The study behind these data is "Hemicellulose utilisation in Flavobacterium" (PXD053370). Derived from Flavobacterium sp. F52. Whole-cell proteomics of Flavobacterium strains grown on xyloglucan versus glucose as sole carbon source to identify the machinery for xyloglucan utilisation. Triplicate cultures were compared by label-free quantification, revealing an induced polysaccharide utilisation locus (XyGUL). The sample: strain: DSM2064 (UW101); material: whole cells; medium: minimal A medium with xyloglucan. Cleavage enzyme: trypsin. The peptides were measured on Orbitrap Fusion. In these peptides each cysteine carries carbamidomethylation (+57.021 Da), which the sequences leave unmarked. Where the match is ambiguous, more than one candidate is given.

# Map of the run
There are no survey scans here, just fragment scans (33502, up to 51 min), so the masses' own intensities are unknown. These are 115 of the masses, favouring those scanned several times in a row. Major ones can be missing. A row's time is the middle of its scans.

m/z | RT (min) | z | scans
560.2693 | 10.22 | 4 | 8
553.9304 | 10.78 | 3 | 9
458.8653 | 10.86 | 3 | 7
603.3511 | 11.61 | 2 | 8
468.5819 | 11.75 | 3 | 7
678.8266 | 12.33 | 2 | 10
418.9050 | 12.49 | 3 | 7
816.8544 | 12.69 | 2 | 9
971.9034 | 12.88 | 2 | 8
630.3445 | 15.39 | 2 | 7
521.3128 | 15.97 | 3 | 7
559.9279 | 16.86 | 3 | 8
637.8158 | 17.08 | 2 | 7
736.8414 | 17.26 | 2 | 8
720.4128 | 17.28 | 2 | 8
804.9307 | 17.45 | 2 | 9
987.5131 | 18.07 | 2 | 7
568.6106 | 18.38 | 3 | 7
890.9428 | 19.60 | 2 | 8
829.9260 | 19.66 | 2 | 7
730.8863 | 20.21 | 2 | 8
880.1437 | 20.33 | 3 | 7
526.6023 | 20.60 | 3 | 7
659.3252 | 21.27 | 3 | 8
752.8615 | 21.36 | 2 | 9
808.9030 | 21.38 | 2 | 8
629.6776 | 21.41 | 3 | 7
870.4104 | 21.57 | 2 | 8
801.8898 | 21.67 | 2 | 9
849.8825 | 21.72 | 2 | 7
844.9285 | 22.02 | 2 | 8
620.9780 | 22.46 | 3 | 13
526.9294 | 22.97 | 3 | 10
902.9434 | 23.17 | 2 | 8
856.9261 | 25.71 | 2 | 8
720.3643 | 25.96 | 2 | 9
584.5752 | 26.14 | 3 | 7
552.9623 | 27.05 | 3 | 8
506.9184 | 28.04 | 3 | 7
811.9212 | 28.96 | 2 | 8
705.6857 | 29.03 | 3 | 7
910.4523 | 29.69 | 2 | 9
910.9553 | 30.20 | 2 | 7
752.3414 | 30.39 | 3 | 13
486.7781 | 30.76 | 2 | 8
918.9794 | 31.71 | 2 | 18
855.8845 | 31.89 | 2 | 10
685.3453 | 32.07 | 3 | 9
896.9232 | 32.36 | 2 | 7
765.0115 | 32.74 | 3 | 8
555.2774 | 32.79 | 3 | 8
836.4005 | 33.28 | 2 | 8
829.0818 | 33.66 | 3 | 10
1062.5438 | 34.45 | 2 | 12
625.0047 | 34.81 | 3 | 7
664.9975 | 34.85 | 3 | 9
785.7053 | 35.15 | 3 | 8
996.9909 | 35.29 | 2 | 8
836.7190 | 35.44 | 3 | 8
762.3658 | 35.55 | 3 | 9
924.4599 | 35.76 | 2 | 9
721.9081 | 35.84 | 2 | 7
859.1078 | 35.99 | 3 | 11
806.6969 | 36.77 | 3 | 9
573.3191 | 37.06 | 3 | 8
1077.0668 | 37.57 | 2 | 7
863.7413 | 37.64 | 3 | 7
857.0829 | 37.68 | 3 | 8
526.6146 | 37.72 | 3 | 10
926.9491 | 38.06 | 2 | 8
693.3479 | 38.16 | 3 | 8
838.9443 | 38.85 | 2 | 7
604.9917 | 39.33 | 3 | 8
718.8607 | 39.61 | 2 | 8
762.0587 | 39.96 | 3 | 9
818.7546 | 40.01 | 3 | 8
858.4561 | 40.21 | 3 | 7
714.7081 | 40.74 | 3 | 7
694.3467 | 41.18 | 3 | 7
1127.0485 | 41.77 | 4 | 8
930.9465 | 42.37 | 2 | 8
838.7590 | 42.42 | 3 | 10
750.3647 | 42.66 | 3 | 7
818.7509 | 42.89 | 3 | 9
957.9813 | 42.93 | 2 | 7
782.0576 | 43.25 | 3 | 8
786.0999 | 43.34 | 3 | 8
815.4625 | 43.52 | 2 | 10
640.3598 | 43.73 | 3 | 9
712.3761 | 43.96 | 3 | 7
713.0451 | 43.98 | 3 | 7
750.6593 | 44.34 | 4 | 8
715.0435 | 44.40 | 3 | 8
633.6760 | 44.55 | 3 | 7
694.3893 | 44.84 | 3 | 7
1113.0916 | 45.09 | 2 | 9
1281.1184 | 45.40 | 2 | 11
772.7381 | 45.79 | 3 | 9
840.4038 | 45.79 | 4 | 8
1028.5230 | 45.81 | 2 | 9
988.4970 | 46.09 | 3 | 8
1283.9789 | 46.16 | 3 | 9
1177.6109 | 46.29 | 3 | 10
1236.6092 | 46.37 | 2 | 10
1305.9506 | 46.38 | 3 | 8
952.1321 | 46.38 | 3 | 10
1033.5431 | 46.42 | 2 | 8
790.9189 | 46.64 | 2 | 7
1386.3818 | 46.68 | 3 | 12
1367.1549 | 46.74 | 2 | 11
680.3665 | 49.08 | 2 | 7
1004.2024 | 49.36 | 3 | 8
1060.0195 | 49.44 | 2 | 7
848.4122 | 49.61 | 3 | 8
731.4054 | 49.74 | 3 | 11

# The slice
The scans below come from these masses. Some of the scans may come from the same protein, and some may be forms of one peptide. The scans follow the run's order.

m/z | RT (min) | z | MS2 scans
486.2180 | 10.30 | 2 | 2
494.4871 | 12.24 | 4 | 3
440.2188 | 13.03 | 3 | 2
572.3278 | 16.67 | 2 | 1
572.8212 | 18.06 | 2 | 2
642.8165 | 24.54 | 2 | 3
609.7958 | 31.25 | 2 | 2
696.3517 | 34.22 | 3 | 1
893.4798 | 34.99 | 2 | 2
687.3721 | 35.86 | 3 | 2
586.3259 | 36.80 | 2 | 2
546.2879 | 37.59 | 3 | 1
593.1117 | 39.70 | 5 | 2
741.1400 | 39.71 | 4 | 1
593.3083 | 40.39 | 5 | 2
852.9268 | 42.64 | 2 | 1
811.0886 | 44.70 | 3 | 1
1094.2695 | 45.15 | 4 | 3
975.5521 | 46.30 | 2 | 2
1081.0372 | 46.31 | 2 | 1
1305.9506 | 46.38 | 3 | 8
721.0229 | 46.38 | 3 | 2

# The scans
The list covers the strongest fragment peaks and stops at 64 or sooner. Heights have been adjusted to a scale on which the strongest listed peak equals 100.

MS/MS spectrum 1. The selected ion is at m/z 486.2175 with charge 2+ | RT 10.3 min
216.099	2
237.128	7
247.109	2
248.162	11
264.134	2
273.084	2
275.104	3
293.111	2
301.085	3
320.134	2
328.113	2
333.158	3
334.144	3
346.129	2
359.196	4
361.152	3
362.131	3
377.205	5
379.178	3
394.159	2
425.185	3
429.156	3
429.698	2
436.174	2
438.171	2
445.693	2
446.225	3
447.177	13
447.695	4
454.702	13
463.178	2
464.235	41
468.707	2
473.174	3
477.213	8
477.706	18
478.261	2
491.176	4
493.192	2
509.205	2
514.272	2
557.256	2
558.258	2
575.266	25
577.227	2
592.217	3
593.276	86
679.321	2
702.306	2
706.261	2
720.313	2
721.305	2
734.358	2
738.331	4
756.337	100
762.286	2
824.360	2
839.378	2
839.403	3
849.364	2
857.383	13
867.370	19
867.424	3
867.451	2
Peptide: NTYESETK
Assignment confidence: confident, 99%
Next best: none in contention
Annotated peaks: 216.099 b2 | 248.162 y2 | 275.104 internal-YE-18 | 293.111 internal-YE | 359.196 y3-18 | 361.152 b3-18 | 362.131 b3-17 | 377.205 y3 | 394.159 internal-TYE | 446.225 y4-18 | 464.235 y4 | 477.213 p-18^2 | 477.706 p-17^2 | 491.176 b4-17 | 575.266 y5-18 | 577.227 b5-18 | 593.276 y5 | 706.261 b6-18 | 738.331 y6-18 | 756.337 y6 | 839.378 y7-18 | 857.383 y7

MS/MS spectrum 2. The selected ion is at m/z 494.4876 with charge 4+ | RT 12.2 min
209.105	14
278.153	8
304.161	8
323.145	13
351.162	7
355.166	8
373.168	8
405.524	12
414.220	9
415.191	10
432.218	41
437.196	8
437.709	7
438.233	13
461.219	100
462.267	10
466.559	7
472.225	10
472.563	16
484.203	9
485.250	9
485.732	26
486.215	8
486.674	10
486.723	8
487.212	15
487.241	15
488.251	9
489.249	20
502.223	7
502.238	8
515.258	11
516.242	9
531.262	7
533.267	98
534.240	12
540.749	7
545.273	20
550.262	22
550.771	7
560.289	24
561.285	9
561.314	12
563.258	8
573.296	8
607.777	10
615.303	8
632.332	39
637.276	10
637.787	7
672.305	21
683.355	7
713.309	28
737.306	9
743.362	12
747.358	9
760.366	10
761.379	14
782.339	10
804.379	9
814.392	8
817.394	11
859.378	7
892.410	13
Peptide: unassigned
A peptide near this m/z would explain some peaks: AHNPNGHLKEDEVTQER/4 at m/z 494.24, with 209.105 b2 | 304.161 y2 | 323.145 b3 | 432.218 y3 | 533.267 y4 | 534.240 b5 | 632.332 y5 | 761.379 y6

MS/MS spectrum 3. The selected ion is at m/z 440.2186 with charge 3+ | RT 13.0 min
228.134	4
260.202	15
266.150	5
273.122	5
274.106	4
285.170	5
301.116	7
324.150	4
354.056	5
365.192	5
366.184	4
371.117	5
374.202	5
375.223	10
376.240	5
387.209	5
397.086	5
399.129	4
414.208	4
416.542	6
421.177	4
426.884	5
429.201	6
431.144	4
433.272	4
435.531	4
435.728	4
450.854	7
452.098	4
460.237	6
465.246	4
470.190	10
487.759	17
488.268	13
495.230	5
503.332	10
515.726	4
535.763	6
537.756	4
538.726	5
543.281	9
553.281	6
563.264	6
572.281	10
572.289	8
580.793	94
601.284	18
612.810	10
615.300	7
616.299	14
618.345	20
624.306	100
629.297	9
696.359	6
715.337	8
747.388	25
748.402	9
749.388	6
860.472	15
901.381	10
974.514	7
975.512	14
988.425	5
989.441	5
Peptide: ASGENLEDKDIK
Assignment confidence: confident, 99%
Next best: none in contention
Annotated peaks: 228.134 internal-NL | 301.116 internal-GEN | 365.192 y6-18^2 | 374.202 y6^2 | 375.223 y3 | 416.542 y11^3 | 487.759 y8^2 | 543.281 y9-18^2 | 572.281 y10-17^2 | 580.793 y10^2 | 615.300 y11-18^2 | 618.345 y5 | 624.306 y11^2 | 747.388 y6 | 860.472 y7 | 974.514 y8

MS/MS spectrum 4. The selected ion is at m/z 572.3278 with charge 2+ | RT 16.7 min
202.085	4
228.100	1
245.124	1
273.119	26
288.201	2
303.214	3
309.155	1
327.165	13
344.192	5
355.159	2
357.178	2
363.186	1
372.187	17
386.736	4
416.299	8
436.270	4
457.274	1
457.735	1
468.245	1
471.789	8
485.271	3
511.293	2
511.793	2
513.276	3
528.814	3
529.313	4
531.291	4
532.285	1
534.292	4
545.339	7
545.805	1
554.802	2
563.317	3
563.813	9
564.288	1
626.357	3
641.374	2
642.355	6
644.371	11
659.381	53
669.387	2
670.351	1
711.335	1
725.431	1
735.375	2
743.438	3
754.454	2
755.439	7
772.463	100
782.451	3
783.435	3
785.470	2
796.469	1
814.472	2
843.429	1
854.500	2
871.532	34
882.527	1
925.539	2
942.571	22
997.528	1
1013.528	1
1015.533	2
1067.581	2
Peptide: SNAVINEIRK
Assignment confidence: confident, 99%
Next best: none in contention
Annotated peaks: 202.085 b2 | 245.124 a3 | 273.119 b3 | 303.214 y2 | 344.192 a4 | 355.159 b4-17 | 357.178 internal-INE | 372.187 b4 | 386.736 y6^2 | 416.299 y3 | 436.270 y7^2 | 457.274 a5 | 468.245 b5-17 | 471.789 y8^2 | 485.271 b5 | 513.276 internal-NEIR | 528.814 y9^2 | 529.313 y9^2+i | 545.339 y4 | 563.317 p-18^2 | 563.813 p-17^2 | 641.374 y5-18 | 642.355 y5-17 | 659.381 y5 | 711.335 b7-17 | 754.454 y6-18 | 755.439 y6-17 | 772.463 y6 | 854.500 y7-17 | 871.532 y7 | 925.539 y8-17 | 942.571 y8

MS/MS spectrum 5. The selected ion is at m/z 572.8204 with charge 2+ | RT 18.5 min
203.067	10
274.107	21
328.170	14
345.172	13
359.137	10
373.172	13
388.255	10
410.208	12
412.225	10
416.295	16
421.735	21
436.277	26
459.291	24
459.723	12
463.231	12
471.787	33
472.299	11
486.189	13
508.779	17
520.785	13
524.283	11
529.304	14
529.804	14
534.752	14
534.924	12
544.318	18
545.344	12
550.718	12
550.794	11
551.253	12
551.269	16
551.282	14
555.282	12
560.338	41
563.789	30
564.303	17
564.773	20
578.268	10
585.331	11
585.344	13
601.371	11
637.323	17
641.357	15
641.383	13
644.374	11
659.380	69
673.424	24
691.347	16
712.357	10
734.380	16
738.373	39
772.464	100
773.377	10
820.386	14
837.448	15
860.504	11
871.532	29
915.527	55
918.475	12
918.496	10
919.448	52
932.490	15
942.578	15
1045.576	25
Compared with scan 4, this peptide measures about 0.99 Da heavier. Shared peaks include scan 4's y3, y4, y5, y6, y7, y7^2, y8 and y8^2. Shifted by that mass, divided by the ion's charge: scan 4's b2 to 203.067, b3 to 274.107, b4 to 373.172, y9^2 to 529.304.
Peptide: SN(+0.98)AVINEIRK
Assignment confidence: confident, 99%
Next best: none in contention
Annotated peaks: 203.067 b2 | 274.107 b3 | 373.172 b4 | 416.295 y3 | 436.277 y7^2 | 471.787 y8^2 | 520.785 y9-17^2 | 529.304 y9^2 | 529.804 y9^2+i | 545.344 y4 | 564.303 p-17^2 | 641.383 y5-18 | 659.380 y5 | 772.464 y6 | 871.532 y7 | 942.578 y8

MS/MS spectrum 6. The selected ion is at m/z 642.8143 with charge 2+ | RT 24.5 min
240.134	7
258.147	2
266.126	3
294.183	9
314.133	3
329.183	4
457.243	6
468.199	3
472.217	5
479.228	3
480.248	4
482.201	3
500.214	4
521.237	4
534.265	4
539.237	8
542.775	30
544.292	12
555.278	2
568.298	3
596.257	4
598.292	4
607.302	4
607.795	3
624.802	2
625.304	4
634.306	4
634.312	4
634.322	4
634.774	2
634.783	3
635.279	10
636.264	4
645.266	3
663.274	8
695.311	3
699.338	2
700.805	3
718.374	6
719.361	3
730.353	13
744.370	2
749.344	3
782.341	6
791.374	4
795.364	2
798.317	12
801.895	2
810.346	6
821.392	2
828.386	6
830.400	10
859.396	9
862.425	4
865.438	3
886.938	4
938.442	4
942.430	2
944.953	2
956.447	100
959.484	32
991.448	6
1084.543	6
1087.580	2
Peptide: AEKPESWYFK
Assignment confidence: confident, 99%
Next best: none in contention
Annotated peaks: 294.183 y2 | 314.133 internal-PES | 329.183 b3 | 457.243 y3 | 500.214 internal-PESW | 534.265 y8-17^2 | 542.775 y8^2 | 555.278 b5 | 598.292 y9-18^2 | 607.302 y9^2 | 634.306 p-17^2 | 663.274 internal-PESWY | 730.353 y5 | 810.346 internal-PESWYF | 828.386 b7 | 859.396 y6 | 938.442 y7-18 | 956.447 y7 | 991.448 b8 | 1084.543 y8

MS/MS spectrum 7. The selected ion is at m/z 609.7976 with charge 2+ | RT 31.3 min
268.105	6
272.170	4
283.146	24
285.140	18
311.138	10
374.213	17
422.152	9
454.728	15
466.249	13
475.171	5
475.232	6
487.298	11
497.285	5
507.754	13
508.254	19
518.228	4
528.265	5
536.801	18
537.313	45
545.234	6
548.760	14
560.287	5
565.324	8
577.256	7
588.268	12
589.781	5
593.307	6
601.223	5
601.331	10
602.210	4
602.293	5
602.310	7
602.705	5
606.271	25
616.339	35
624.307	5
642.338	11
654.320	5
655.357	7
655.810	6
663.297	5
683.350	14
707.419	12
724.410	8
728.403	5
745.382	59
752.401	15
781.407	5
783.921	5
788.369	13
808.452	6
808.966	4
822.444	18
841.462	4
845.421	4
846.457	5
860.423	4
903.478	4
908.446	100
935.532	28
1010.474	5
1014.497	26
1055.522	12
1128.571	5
Peptide: YFYEELAGAR
Assignment confidence: probable, 90%
Next best: none in contention
Annotated peaks: 283.146 a2 | 311.138 b2 | 374.213 y4 | 422.152 internal-YEE | 454.728 y8^2 | 487.298 y5 | 528.265 y9^2 | 616.339 y6 | 745.382 y7 | 908.446 y8 | 1055.522 y9
Looks chimeric with: FHLDGIPPAPR/2 at m/z 610.33, with 272.170 y2 | 537.313 y5 | 683.350 b6 | 707.419 y7 | 822.444 y8 | 935.532 y9

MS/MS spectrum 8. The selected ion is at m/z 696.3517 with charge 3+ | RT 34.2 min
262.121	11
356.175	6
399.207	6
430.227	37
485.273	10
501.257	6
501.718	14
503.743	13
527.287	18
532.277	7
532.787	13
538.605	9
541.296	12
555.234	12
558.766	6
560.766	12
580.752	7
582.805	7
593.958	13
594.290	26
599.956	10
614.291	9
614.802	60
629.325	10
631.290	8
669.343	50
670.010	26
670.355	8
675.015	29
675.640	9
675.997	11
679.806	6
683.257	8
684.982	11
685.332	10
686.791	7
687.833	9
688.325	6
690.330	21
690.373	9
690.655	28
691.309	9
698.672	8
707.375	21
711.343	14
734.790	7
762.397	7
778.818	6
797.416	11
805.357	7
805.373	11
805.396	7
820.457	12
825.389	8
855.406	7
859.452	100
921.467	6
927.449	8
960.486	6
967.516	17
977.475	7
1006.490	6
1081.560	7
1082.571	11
Peptide: LLHDDLLFNM(+15.99)PDGQTITK
Assignment confidence: likely, 75%
Next best: ILHDDLLFNM(+15.99)PDGQTITK - unlikely, 10%
Annotated peaks for the leading candidate: 430.227 y8^2 | 503.743 y9^2 | 532.277 b9-18^2 | 541.296 b9^2 | 560.766 y10^2 | 594.290 b5 | 614.802 b10^2 | 675.015 p-64^3 | 707.375 b6 | 762.397 y7 | 820.457 b7 | 855.406 b15-17^2 | 859.452 y8 | 967.516 b8 | 1006.490 y9 | 1081.560 b9

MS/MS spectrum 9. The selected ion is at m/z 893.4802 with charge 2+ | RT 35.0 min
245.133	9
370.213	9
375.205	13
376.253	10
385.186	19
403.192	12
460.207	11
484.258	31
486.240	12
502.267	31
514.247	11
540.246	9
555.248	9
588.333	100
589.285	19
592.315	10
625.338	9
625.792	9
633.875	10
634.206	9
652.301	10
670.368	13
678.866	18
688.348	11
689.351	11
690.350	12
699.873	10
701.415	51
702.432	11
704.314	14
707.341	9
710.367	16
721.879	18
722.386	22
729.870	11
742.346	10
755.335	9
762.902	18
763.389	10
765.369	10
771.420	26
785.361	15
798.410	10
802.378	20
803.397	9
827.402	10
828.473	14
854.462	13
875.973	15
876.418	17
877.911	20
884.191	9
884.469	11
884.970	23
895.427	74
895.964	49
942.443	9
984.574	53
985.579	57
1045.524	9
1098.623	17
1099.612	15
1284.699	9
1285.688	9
Peptide: MLVSAWNPSVLPDTKK
Assignment confidence: possible, 50%
Next best: MIVSAWNPSVLPDTKK - possible, 50%
Annotated peaks for the leading candidate: 245.133 b2 | 376.253 y3 | 484.258 b5-18 | 502.267 b5 | 588.333 y5 | 688.348 b6 | 701.415 y6 | 721.879 y13^2 | 722.386 y13^2+i | 762.902 y14-17^2 | 771.420 y14^2 | 785.361 b7-17 | 802.378 b7 | 884.469 p-18^2 | 884.970 p-17^2 | 984.574 y9 | 985.579 y9+i | 1098.623 y10 | 1284.699 y11

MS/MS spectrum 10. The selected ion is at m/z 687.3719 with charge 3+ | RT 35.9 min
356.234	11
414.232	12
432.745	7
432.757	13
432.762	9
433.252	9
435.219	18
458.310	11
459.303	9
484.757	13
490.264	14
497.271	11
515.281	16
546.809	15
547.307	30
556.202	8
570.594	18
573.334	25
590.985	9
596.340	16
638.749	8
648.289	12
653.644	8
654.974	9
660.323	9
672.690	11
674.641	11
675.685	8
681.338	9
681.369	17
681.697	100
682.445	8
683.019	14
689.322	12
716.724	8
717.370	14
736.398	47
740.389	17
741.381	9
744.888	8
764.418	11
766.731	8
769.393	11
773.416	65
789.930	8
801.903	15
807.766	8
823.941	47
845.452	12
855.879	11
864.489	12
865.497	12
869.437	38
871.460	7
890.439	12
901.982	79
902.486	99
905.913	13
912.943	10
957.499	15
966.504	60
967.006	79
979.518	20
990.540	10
Peptide: KEGVTPQEVIDKYDGIIR
Assignment confidence: confident, 99%
Next best: none in contention
Annotated peaks: 414.232 b4 | 432.745 y7^2 | 435.219 b8^2 | 458.310 y4 | 484.757 b9^2 | 490.264 y8^2 | 497.271 b5-18 | 515.281 b5 | 546.809 y9^2 | 573.334 y5 | 596.340 y10^2 | 681.369 p-18^3 | 681.697 p-17^3 | 736.398 y6 | 740.389 b7 | 764.418 y13-18^2 | 773.416 y13^2 | 801.903 b14^2 | 823.941 y14^2 | 864.489 y7 | 865.497 y7+i | 869.437 b8 | 901.982 y16^2 | 902.486 y16^2+i | 957.499 y17-18^2 | 966.504 y17^2 | 967.006 y17^2+i | 979.518 y8

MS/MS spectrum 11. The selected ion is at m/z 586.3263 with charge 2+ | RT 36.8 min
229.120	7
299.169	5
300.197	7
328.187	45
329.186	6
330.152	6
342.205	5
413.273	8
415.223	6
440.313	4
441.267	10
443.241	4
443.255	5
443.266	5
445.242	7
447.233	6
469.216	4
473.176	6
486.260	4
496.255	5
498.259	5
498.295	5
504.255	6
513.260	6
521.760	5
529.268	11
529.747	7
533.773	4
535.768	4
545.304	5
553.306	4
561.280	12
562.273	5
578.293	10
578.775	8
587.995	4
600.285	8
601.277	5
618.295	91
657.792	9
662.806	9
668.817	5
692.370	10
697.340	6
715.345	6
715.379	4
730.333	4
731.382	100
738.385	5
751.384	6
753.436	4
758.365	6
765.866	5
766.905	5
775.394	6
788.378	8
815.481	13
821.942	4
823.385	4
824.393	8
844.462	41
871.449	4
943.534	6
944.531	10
Peptide: LDVILGGGWNK
Assignment confidence: confident, 99%
Next best: none in contention
Annotated peaks: 229.120 b2 | 300.197 a3 | 328.187 b3 | 413.273 a4 | 441.267 b4 | 447.233 y3 | 504.255 y4 | 561.280 y5 | 601.277 y6-17 | 618.295 y6 | 731.382 y7 | 844.462 y8 | 943.534 y9

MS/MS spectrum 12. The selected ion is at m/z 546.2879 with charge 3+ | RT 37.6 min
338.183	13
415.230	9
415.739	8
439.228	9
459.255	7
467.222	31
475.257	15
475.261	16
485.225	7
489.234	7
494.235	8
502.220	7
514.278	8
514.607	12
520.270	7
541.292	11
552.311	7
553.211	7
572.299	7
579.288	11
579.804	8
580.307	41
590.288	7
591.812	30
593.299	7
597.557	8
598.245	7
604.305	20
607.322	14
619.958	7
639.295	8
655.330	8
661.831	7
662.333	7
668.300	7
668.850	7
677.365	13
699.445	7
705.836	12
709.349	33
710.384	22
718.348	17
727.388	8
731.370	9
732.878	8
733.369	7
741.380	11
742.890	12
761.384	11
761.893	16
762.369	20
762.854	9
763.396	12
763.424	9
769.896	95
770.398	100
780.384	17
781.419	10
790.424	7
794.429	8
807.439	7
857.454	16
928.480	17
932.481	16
Peptide: LGSHISIFAELEYR with an M+2 precursor
Assignment confidence: confident, 99%
Next best: none in contention
Annotated peaks: 338.183 y2 | 467.222 y3 | 580.307 y4 | 709.349 y5 | 732.878 y12^2 | 761.384 y13^2 | 762.369 y6-18 | 780.384 y6

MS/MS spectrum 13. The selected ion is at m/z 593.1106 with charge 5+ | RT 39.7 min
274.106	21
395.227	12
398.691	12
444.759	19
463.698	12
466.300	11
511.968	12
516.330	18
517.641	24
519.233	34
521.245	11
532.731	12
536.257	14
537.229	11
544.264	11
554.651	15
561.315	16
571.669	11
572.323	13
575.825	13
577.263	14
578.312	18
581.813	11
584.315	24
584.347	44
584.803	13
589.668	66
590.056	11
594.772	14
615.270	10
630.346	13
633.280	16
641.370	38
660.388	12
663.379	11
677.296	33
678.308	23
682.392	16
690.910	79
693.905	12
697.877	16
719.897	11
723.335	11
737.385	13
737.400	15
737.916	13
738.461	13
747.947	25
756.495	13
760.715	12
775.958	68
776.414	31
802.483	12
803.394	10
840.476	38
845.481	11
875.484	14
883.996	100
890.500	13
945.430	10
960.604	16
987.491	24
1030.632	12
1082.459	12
Peptide: TGFSHFFNGSISEGLVNHAVRPVITFK
Assignment confidence: probable, 90%
Next best: none in contention
Annotated peaks: 395.227 y3 | 517.641 y14^3 | 519.233 internal-FSHF | 532.731 b10-18^2 | 584.347 y10^2 | 589.668 y16^3 | 633.280 b12-17^2 | 641.370 y11^2 | 677.296 b6 | 682.392 y12-17^2 | 690.910 y12^2 | 775.958 y14^2 | 840.476 y15^2 | 875.484 y16-17^2 | 883.996 y16^2 | 1030.632 y9 | 1082.459 b10

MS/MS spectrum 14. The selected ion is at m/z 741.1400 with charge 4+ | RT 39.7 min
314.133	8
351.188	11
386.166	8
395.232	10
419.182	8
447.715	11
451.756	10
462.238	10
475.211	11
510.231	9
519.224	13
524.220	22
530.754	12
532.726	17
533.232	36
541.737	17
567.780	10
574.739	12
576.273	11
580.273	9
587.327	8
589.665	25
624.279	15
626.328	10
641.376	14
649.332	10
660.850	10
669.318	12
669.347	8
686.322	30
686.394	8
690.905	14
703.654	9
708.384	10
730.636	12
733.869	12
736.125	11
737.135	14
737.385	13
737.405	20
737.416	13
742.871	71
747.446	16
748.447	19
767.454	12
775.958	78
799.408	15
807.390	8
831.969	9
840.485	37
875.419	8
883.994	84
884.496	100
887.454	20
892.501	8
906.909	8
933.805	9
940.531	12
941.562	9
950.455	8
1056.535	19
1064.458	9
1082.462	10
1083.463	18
The same neutral mass as scan 13, in a different charge state and at about the same time. The peaks in common include scan 13's b10, y3, y11^2, y12^2, y14^2, y15^2, y16^2 and y16^3.
Peptide: TGFSHFFNGSISEGLVNHAVRPVITFK
Assignment confidence: probable, 90%
Next best: none in contention
Annotated peaks: 395.232 y3 | 532.726 b10-18^2 | 541.737 b10^2 | 589.665 y16^3 | 641.376 y11^2 | 690.905 y12^2 | 747.446 y13^2 | 767.454 y14-17^2 | 775.958 y14^2 | 831.969 y15-17^2 | 840.485 y15^2 | 883.994 y16^2 | 884.496 y16^2+i | 940.531 y17^2 | 1064.458 b10-18 | 1082.462 b10

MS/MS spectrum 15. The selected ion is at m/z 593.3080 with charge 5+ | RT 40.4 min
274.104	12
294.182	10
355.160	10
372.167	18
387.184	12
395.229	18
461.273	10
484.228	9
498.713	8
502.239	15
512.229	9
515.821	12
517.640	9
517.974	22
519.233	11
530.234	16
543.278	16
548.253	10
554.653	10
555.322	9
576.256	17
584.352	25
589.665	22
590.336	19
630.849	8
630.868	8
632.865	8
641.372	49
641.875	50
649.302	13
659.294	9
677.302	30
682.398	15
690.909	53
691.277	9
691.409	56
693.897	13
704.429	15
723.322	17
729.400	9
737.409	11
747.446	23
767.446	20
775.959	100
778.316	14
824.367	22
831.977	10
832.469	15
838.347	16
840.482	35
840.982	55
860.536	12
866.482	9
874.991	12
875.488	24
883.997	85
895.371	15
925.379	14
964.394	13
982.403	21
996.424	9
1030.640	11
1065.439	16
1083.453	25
Against scan 14, this peptide measures about 0.97 Da heavier. Shared peaks include scan 14's y3, y11^2, y12^2, y13^2, y14^2, y15^2, y16^2 and y16^3. Shifted by that mass: scan 14's b10 to 1083.453.
Peptide: TGFSHFFN(+0.98)GSISEGLVNHAVRPVITFK
Assignment confidence: probable, 95%
Next best: none in contention
Annotated peaks: 274.104 internal-SEG | 294.182 y2 | 372.167 internal-FSH | 387.184 internal-ISEG | 395.229 y3 | 461.273 internal-VITF | 498.713 b9^2 | 502.239 a5 | 512.229 b5-18 | 515.821 y9^2 | 517.640 y14^3 | 519.233 internal-FSHF | 530.234 b5 | 584.352 y10^2 | 589.665 y16^3 | 632.865 y11-17^2 | 641.372 y11^2 | 641.875 y11^2+i | 659.294 b6-18 | 677.302 b6 | 682.398 y12-17^2 | 690.909 y12^2 | 691.409 y12^2+i | 704.429 y6 | 747.446 y13^2 | 767.446 y14-17^2 | 775.959 y14^2 | 824.367 b7 | 831.977 y15-17^2 | 840.482 y15^2 | 840.982 y15^2+i | 860.536 y7 | 874.991 y16-18^2 | 875.488 y16-17^2 | 883.997 y16^2 | 996.424 b9 | 1030.640 y9 | 1065.439 b10-18 | 1083.453 b10

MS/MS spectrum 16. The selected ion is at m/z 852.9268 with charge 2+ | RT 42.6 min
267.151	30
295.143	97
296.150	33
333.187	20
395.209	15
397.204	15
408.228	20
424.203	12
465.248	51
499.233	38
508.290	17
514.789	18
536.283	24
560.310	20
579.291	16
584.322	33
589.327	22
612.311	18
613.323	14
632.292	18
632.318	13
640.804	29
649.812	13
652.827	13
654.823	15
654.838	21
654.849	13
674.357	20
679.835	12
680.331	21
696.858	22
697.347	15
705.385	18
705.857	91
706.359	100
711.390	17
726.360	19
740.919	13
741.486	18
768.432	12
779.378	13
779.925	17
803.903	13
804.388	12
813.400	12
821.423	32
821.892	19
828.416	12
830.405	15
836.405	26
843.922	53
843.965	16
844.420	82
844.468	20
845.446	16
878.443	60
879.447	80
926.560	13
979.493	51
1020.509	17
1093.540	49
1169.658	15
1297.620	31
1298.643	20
Peptide: FFIGFNTGFNNLTGR
Assignment confidence: confident, 99%
Next best: none in contention
Annotated peaks: 267.151 a2 | 295.143 b2 | 333.187 y3 | 408.228 b3 | 465.248 b4 | 560.310 y5 | 584.322 a5 | 612.311 b5 | 640.804 y12-17^2 | 674.357 y6 | 696.858 y13-18^2 | 697.347 y13-17^2 | 705.857 y13^2 | 706.359 y13^2+i | 726.360 b6 | 804.388 y7-17 | 821.423 y7 | 843.922 p-18^2 | 844.420 p-17^2 | 878.443 y8 | 979.493 y9 | 1093.540 y10 | 1297.620 y12

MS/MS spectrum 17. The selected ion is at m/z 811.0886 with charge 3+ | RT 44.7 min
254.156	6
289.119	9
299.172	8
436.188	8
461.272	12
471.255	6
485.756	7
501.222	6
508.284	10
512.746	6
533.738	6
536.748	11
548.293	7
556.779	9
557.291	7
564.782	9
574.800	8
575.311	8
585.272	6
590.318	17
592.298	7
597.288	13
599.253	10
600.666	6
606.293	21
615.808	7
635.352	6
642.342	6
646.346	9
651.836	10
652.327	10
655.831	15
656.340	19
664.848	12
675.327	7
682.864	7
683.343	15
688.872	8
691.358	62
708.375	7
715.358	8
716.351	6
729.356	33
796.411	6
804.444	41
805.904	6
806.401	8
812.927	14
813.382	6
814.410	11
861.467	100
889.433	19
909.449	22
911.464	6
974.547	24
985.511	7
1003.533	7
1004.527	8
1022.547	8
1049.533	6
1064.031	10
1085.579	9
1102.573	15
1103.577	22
Peptide: NLAEDGEKLASTVELGLTESLGGK
Assignment confidence: probable, 90%
Next best: none in contention
Annotated peaks: 299.172 b3 | 461.272 y5 | 512.746 b10-17^2 | 564.782 b11^2 | 590.318 y6 | 606.293 b12-18^2 | 655.831 b13-18^2 | 664.848 b13^2 | 691.358 y7 | 729.356 b14^2 | 804.444 y8 | 805.904 b16-17^2 | 806.401 b16-17^2+i | 814.410 b16^2 | 861.467 y9 | 974.547 y10 | 1085.579 y11-18 | 1102.573 y22^2 | 1103.577 y11

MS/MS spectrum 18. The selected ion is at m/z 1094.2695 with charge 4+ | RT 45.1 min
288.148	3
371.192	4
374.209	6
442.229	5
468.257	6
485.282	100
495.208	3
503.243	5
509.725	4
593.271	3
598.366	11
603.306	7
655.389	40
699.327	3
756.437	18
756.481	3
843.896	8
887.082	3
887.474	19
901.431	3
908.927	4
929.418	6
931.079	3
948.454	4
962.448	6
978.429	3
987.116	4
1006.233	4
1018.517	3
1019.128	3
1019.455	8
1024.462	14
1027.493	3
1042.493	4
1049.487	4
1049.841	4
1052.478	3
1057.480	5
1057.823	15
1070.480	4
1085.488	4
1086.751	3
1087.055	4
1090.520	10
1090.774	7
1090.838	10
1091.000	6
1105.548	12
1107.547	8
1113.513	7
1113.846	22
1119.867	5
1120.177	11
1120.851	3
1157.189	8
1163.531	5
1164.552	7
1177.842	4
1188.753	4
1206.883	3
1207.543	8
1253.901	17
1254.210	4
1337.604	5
Peptide: DLAAAQEQWEEDSKNNRIEVTEDNVADVVSMMTGIPVNR
Assignment confidence: probable, 90%
Next best: none in contention
Annotated peaks: 371.192 b4 | 442.229 b5 | 468.257 y4-17 | 485.282 y4 | 598.366 y5 | 655.389 y6 | 699.327 b7 | 756.437 y7 | 887.474 y8 | 929.418 b24^3 | 962.448 b25^3 | 1018.517 y9 | 1024.462 b27^3 | 1057.480 b28^3 | 1057.823 b28^3+i | 1090.520 b29^3 | 1105.548 y10 | 1206.883 b32^3

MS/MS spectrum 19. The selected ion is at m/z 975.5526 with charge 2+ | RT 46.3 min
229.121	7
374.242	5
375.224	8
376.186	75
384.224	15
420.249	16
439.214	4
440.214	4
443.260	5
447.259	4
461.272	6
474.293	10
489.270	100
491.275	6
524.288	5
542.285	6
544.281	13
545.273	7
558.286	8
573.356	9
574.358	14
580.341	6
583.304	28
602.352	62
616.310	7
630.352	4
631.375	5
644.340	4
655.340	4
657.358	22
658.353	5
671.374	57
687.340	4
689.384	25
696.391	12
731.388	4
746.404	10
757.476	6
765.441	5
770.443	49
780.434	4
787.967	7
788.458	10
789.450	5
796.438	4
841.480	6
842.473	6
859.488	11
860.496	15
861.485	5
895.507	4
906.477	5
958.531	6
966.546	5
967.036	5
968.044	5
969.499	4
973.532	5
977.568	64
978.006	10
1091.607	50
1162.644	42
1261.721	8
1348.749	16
Peptide: DIFLLSVANPALLYSVSK
Assignment confidence: confident, 99%
Next best: none in contention
Annotated peaks: 229.121 b2 | 374.242 internal-IFL | 376.186 b3 | 420.249 y4 | 461.272 a4 | 489.270 b4 | 574.358 a5 | 583.304 y5 | 602.352 b5 | 671.374 b6-18 | 689.384 b6 | 696.391 y6 | 770.443 b7-18 | 787.967 y15^2 | 788.458 b7 | 841.480 b8-18 | 859.488 b8 | 861.485 y16^2 | 966.546 p-18^2 | 967.036 p-17^2 | 973.532 b9 | 977.568 y9 | 1091.607 y10 | 1162.644 y11 | 1261.721 y12 | 1348.749 y13

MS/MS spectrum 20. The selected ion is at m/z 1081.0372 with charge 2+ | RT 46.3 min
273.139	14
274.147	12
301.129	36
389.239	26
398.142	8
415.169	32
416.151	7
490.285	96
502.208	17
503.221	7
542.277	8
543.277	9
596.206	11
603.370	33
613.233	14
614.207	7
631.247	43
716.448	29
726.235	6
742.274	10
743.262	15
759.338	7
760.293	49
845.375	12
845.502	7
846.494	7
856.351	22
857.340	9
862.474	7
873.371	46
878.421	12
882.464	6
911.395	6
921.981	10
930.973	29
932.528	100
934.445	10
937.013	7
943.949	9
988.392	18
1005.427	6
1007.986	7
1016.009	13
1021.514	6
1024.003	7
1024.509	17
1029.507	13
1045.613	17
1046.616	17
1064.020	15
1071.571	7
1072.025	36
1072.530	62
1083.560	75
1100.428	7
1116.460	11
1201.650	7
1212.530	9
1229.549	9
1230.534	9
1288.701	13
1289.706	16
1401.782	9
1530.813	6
Peptide: NWNSEEIDQISELITELK
Assignment confidence: confident, 99%
Next best: none in contention
Annotated peaks: 273.139 a2 | 301.129 b2 | 389.239 y3 | 398.142 b3-17 | 415.169 b3 | 490.285 y4 | 502.208 b4 | 603.370 y5 | 613.233 b5-18 | 631.247 b5 | 716.448 y6 | 742.274 b6-18 | 743.262 b6-17 | 760.293 b6 | 845.375 a7 | 845.502 y7 | 856.351 b7-17 | 873.371 b7 | 921.981 y16-18^2 | 930.973 y16^2 | 932.528 y8 | 988.392 b8 | 1024.003 y17^2 | 1045.613 y9 | 1046.616 y9+i | 1072.025 p-18^2 | 1072.530 p-17^2 | 1116.460 b9 | 1212.530 b10-17 | 1229.549 b10 | 1288.701 y11 | 1289.706 y11+i | 1401.782 y12 | 1530.813 y13

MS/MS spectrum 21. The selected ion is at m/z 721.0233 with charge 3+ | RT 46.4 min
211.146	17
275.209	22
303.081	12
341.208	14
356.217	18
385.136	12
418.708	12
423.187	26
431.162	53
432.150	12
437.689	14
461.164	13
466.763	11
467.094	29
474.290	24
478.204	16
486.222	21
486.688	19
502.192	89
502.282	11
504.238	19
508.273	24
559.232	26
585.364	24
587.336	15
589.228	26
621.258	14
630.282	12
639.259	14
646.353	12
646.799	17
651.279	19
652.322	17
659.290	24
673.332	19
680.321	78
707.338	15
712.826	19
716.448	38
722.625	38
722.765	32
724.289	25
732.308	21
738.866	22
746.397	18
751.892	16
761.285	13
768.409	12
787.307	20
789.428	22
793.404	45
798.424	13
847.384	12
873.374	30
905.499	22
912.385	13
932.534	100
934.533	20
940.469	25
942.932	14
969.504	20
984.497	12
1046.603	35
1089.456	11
The same neutral mass as scan 20, in a different charge state and at about the same time. The peaks in common include that scan's b7, y6 and y8.
Peptide: NWNSEEIDQISELITELK
Assignment confidence: possible, 60%
Next best: none in contention
Annotated peaks: 466.763 y8^2 | 502.192 b4 | 585.364 y5-18 | 587.336 y10^2 | 716.448 y6 | 873.374 b7 | 932.534 y8

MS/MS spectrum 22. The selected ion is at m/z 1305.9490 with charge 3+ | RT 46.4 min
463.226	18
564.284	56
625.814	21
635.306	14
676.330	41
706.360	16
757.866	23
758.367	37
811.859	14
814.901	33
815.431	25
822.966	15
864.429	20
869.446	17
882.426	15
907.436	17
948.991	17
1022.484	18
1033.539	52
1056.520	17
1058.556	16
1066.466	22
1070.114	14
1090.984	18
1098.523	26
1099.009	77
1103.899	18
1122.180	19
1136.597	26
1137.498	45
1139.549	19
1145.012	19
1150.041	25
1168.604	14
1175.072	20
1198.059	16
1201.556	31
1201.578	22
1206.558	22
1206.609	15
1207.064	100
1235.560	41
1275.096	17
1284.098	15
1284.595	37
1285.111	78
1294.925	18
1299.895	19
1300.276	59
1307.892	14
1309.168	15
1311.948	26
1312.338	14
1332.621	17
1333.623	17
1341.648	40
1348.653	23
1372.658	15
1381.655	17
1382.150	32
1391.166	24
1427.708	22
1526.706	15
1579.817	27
Peptide: YNIATEDGNSAVLGVNTPDGNWIYTIN(+0.98)GTSAAATQGMK
Assignment confidence: probable, 85%
Next best: none in contention
Annotated peaks: 463.226 y4 | 564.284 y5 | 625.814 y13^2 | 635.306 y6 | 676.330 y14^2 | 706.360 y7 | 757.866 y15^2 | 758.367 y15^2+i | 864.429 y9 | 907.436 y17^2 | 1022.484 y11 | 1099.009 y21^2 | 1137.498 y12 | 1198.059 y23-17^2 | 1206.558 y23^2 | 1235.560 b12 | 1284.595 y25^2 | 1300.276 p-17^3 | 1332.621 y26-17^2 | 1333.623 y14-18 | 1348.653 b13 | 1381.655 y27-18^2 | 1382.150 y27-17^2

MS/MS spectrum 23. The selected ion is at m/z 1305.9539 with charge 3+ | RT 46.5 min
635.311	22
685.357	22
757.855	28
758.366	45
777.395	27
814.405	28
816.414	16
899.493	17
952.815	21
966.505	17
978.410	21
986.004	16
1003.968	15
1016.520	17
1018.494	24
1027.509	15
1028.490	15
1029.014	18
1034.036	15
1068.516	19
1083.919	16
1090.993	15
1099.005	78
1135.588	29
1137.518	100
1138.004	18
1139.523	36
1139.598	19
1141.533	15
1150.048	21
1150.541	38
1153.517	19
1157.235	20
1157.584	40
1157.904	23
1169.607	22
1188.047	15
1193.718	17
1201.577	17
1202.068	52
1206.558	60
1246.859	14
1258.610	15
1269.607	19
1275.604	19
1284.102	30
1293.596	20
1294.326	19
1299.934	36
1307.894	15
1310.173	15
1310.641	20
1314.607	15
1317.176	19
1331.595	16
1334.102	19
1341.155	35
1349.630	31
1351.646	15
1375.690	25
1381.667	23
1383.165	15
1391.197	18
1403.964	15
The same neutral mass and time as scan 22, whose y6, y12, y15^2, y21^2 and y23^2 are here too. So this is probably the same peptide, although on its own this scan gives no match.
Peptide: unidentified

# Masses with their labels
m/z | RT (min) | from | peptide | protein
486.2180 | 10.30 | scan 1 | NTYESETK | RagB/SusD domain protein (A0A444W165)
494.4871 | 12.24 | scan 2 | no label | -
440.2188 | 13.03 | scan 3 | ASGENLEDKDIK | -
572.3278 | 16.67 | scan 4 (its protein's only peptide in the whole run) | SNAVINEIRK | Nucleotide-binding universal stress protein, UspA family (A0AAC9D816) (rests on one peptide)
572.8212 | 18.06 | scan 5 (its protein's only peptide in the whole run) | SN(+0.98)AVINEIRK | Nucleotide-binding universal stress protein, UspA family (A0AAC9D816) (rests on one peptide)
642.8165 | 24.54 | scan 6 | AEKPESWYFK | Outer membrane protein beta-barrel domain-containing protein (A0ABY0L8D0)
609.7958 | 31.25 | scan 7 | YFYEELAGAR | Uncharacterized protein (A0ABY0LTB6)
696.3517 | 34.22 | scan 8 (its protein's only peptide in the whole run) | LLHDDLLFNM(+15.99)PDGQTITK (I or L uncertain) | DUF4440 domain-containing protein (A0A444W010) (rests on one peptide)
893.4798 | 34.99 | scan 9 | MLVSAWNPSVLPDTKK (I or L uncertain) | thyA2
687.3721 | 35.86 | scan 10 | KEGVTPQEVIDKYDGIIR | -
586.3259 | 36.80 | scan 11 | LDVILGGGWNK | -
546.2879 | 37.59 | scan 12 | LGSHISIFAELEYR with an M+2 precursor | Outer membrane protein beta-barrel domain-containing protein (A0ABY0L8D0)
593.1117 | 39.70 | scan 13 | TGFSHFFNGSISEGLVNHAVRPVITFK | -
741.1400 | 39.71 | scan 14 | TGFSHFFNGSISEGLVNHAVRPVITFK | -
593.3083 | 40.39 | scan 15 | TGFSHFFN(+0.98)GSISEGLVNHAVRPVITFK | -
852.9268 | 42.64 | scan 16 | FFIGFNTGFNNLTGR | -
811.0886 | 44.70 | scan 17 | NLAEDGEKLASTVELGLTESLGGK | -
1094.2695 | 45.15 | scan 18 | DLAAAQEQWEEDSKNNRIEVTEDNVADVVSMMTGIPVNR | -
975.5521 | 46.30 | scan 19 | DIFLLSVANPALLYSVSK | BNR repeat-containing glycosyl hydrolase (A0A444W4W4)
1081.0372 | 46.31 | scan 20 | NWNSEEIDQISELITELK | thyA2
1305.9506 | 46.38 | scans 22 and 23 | YNIATEDGNSAVLGVNTPDGNWIYTIN(+0.98)GTSAAATQGMK | -
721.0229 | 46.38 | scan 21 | NWNSEEIDQISELITELK (uncertain) | thyA2, if the peptide is right

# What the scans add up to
- Scans 6 and 12: 2 peptides of Outer membrane protein beta-barrel domain-containing protein (SAMN02927916_0623, A0ABY0L8D0, Flavobacterium anhuiense). These scans cover residues 24-33 and 210-223 of its 310 residues.
- Scans 9 and 20: 2 peptides of Thymidylate synthase (thyA2, A0AAC9CY41, Flavobacterium anhuiense). These scans cover residues 100-117 and 125-140 of its 283 residues. Scan 21 may belong here too.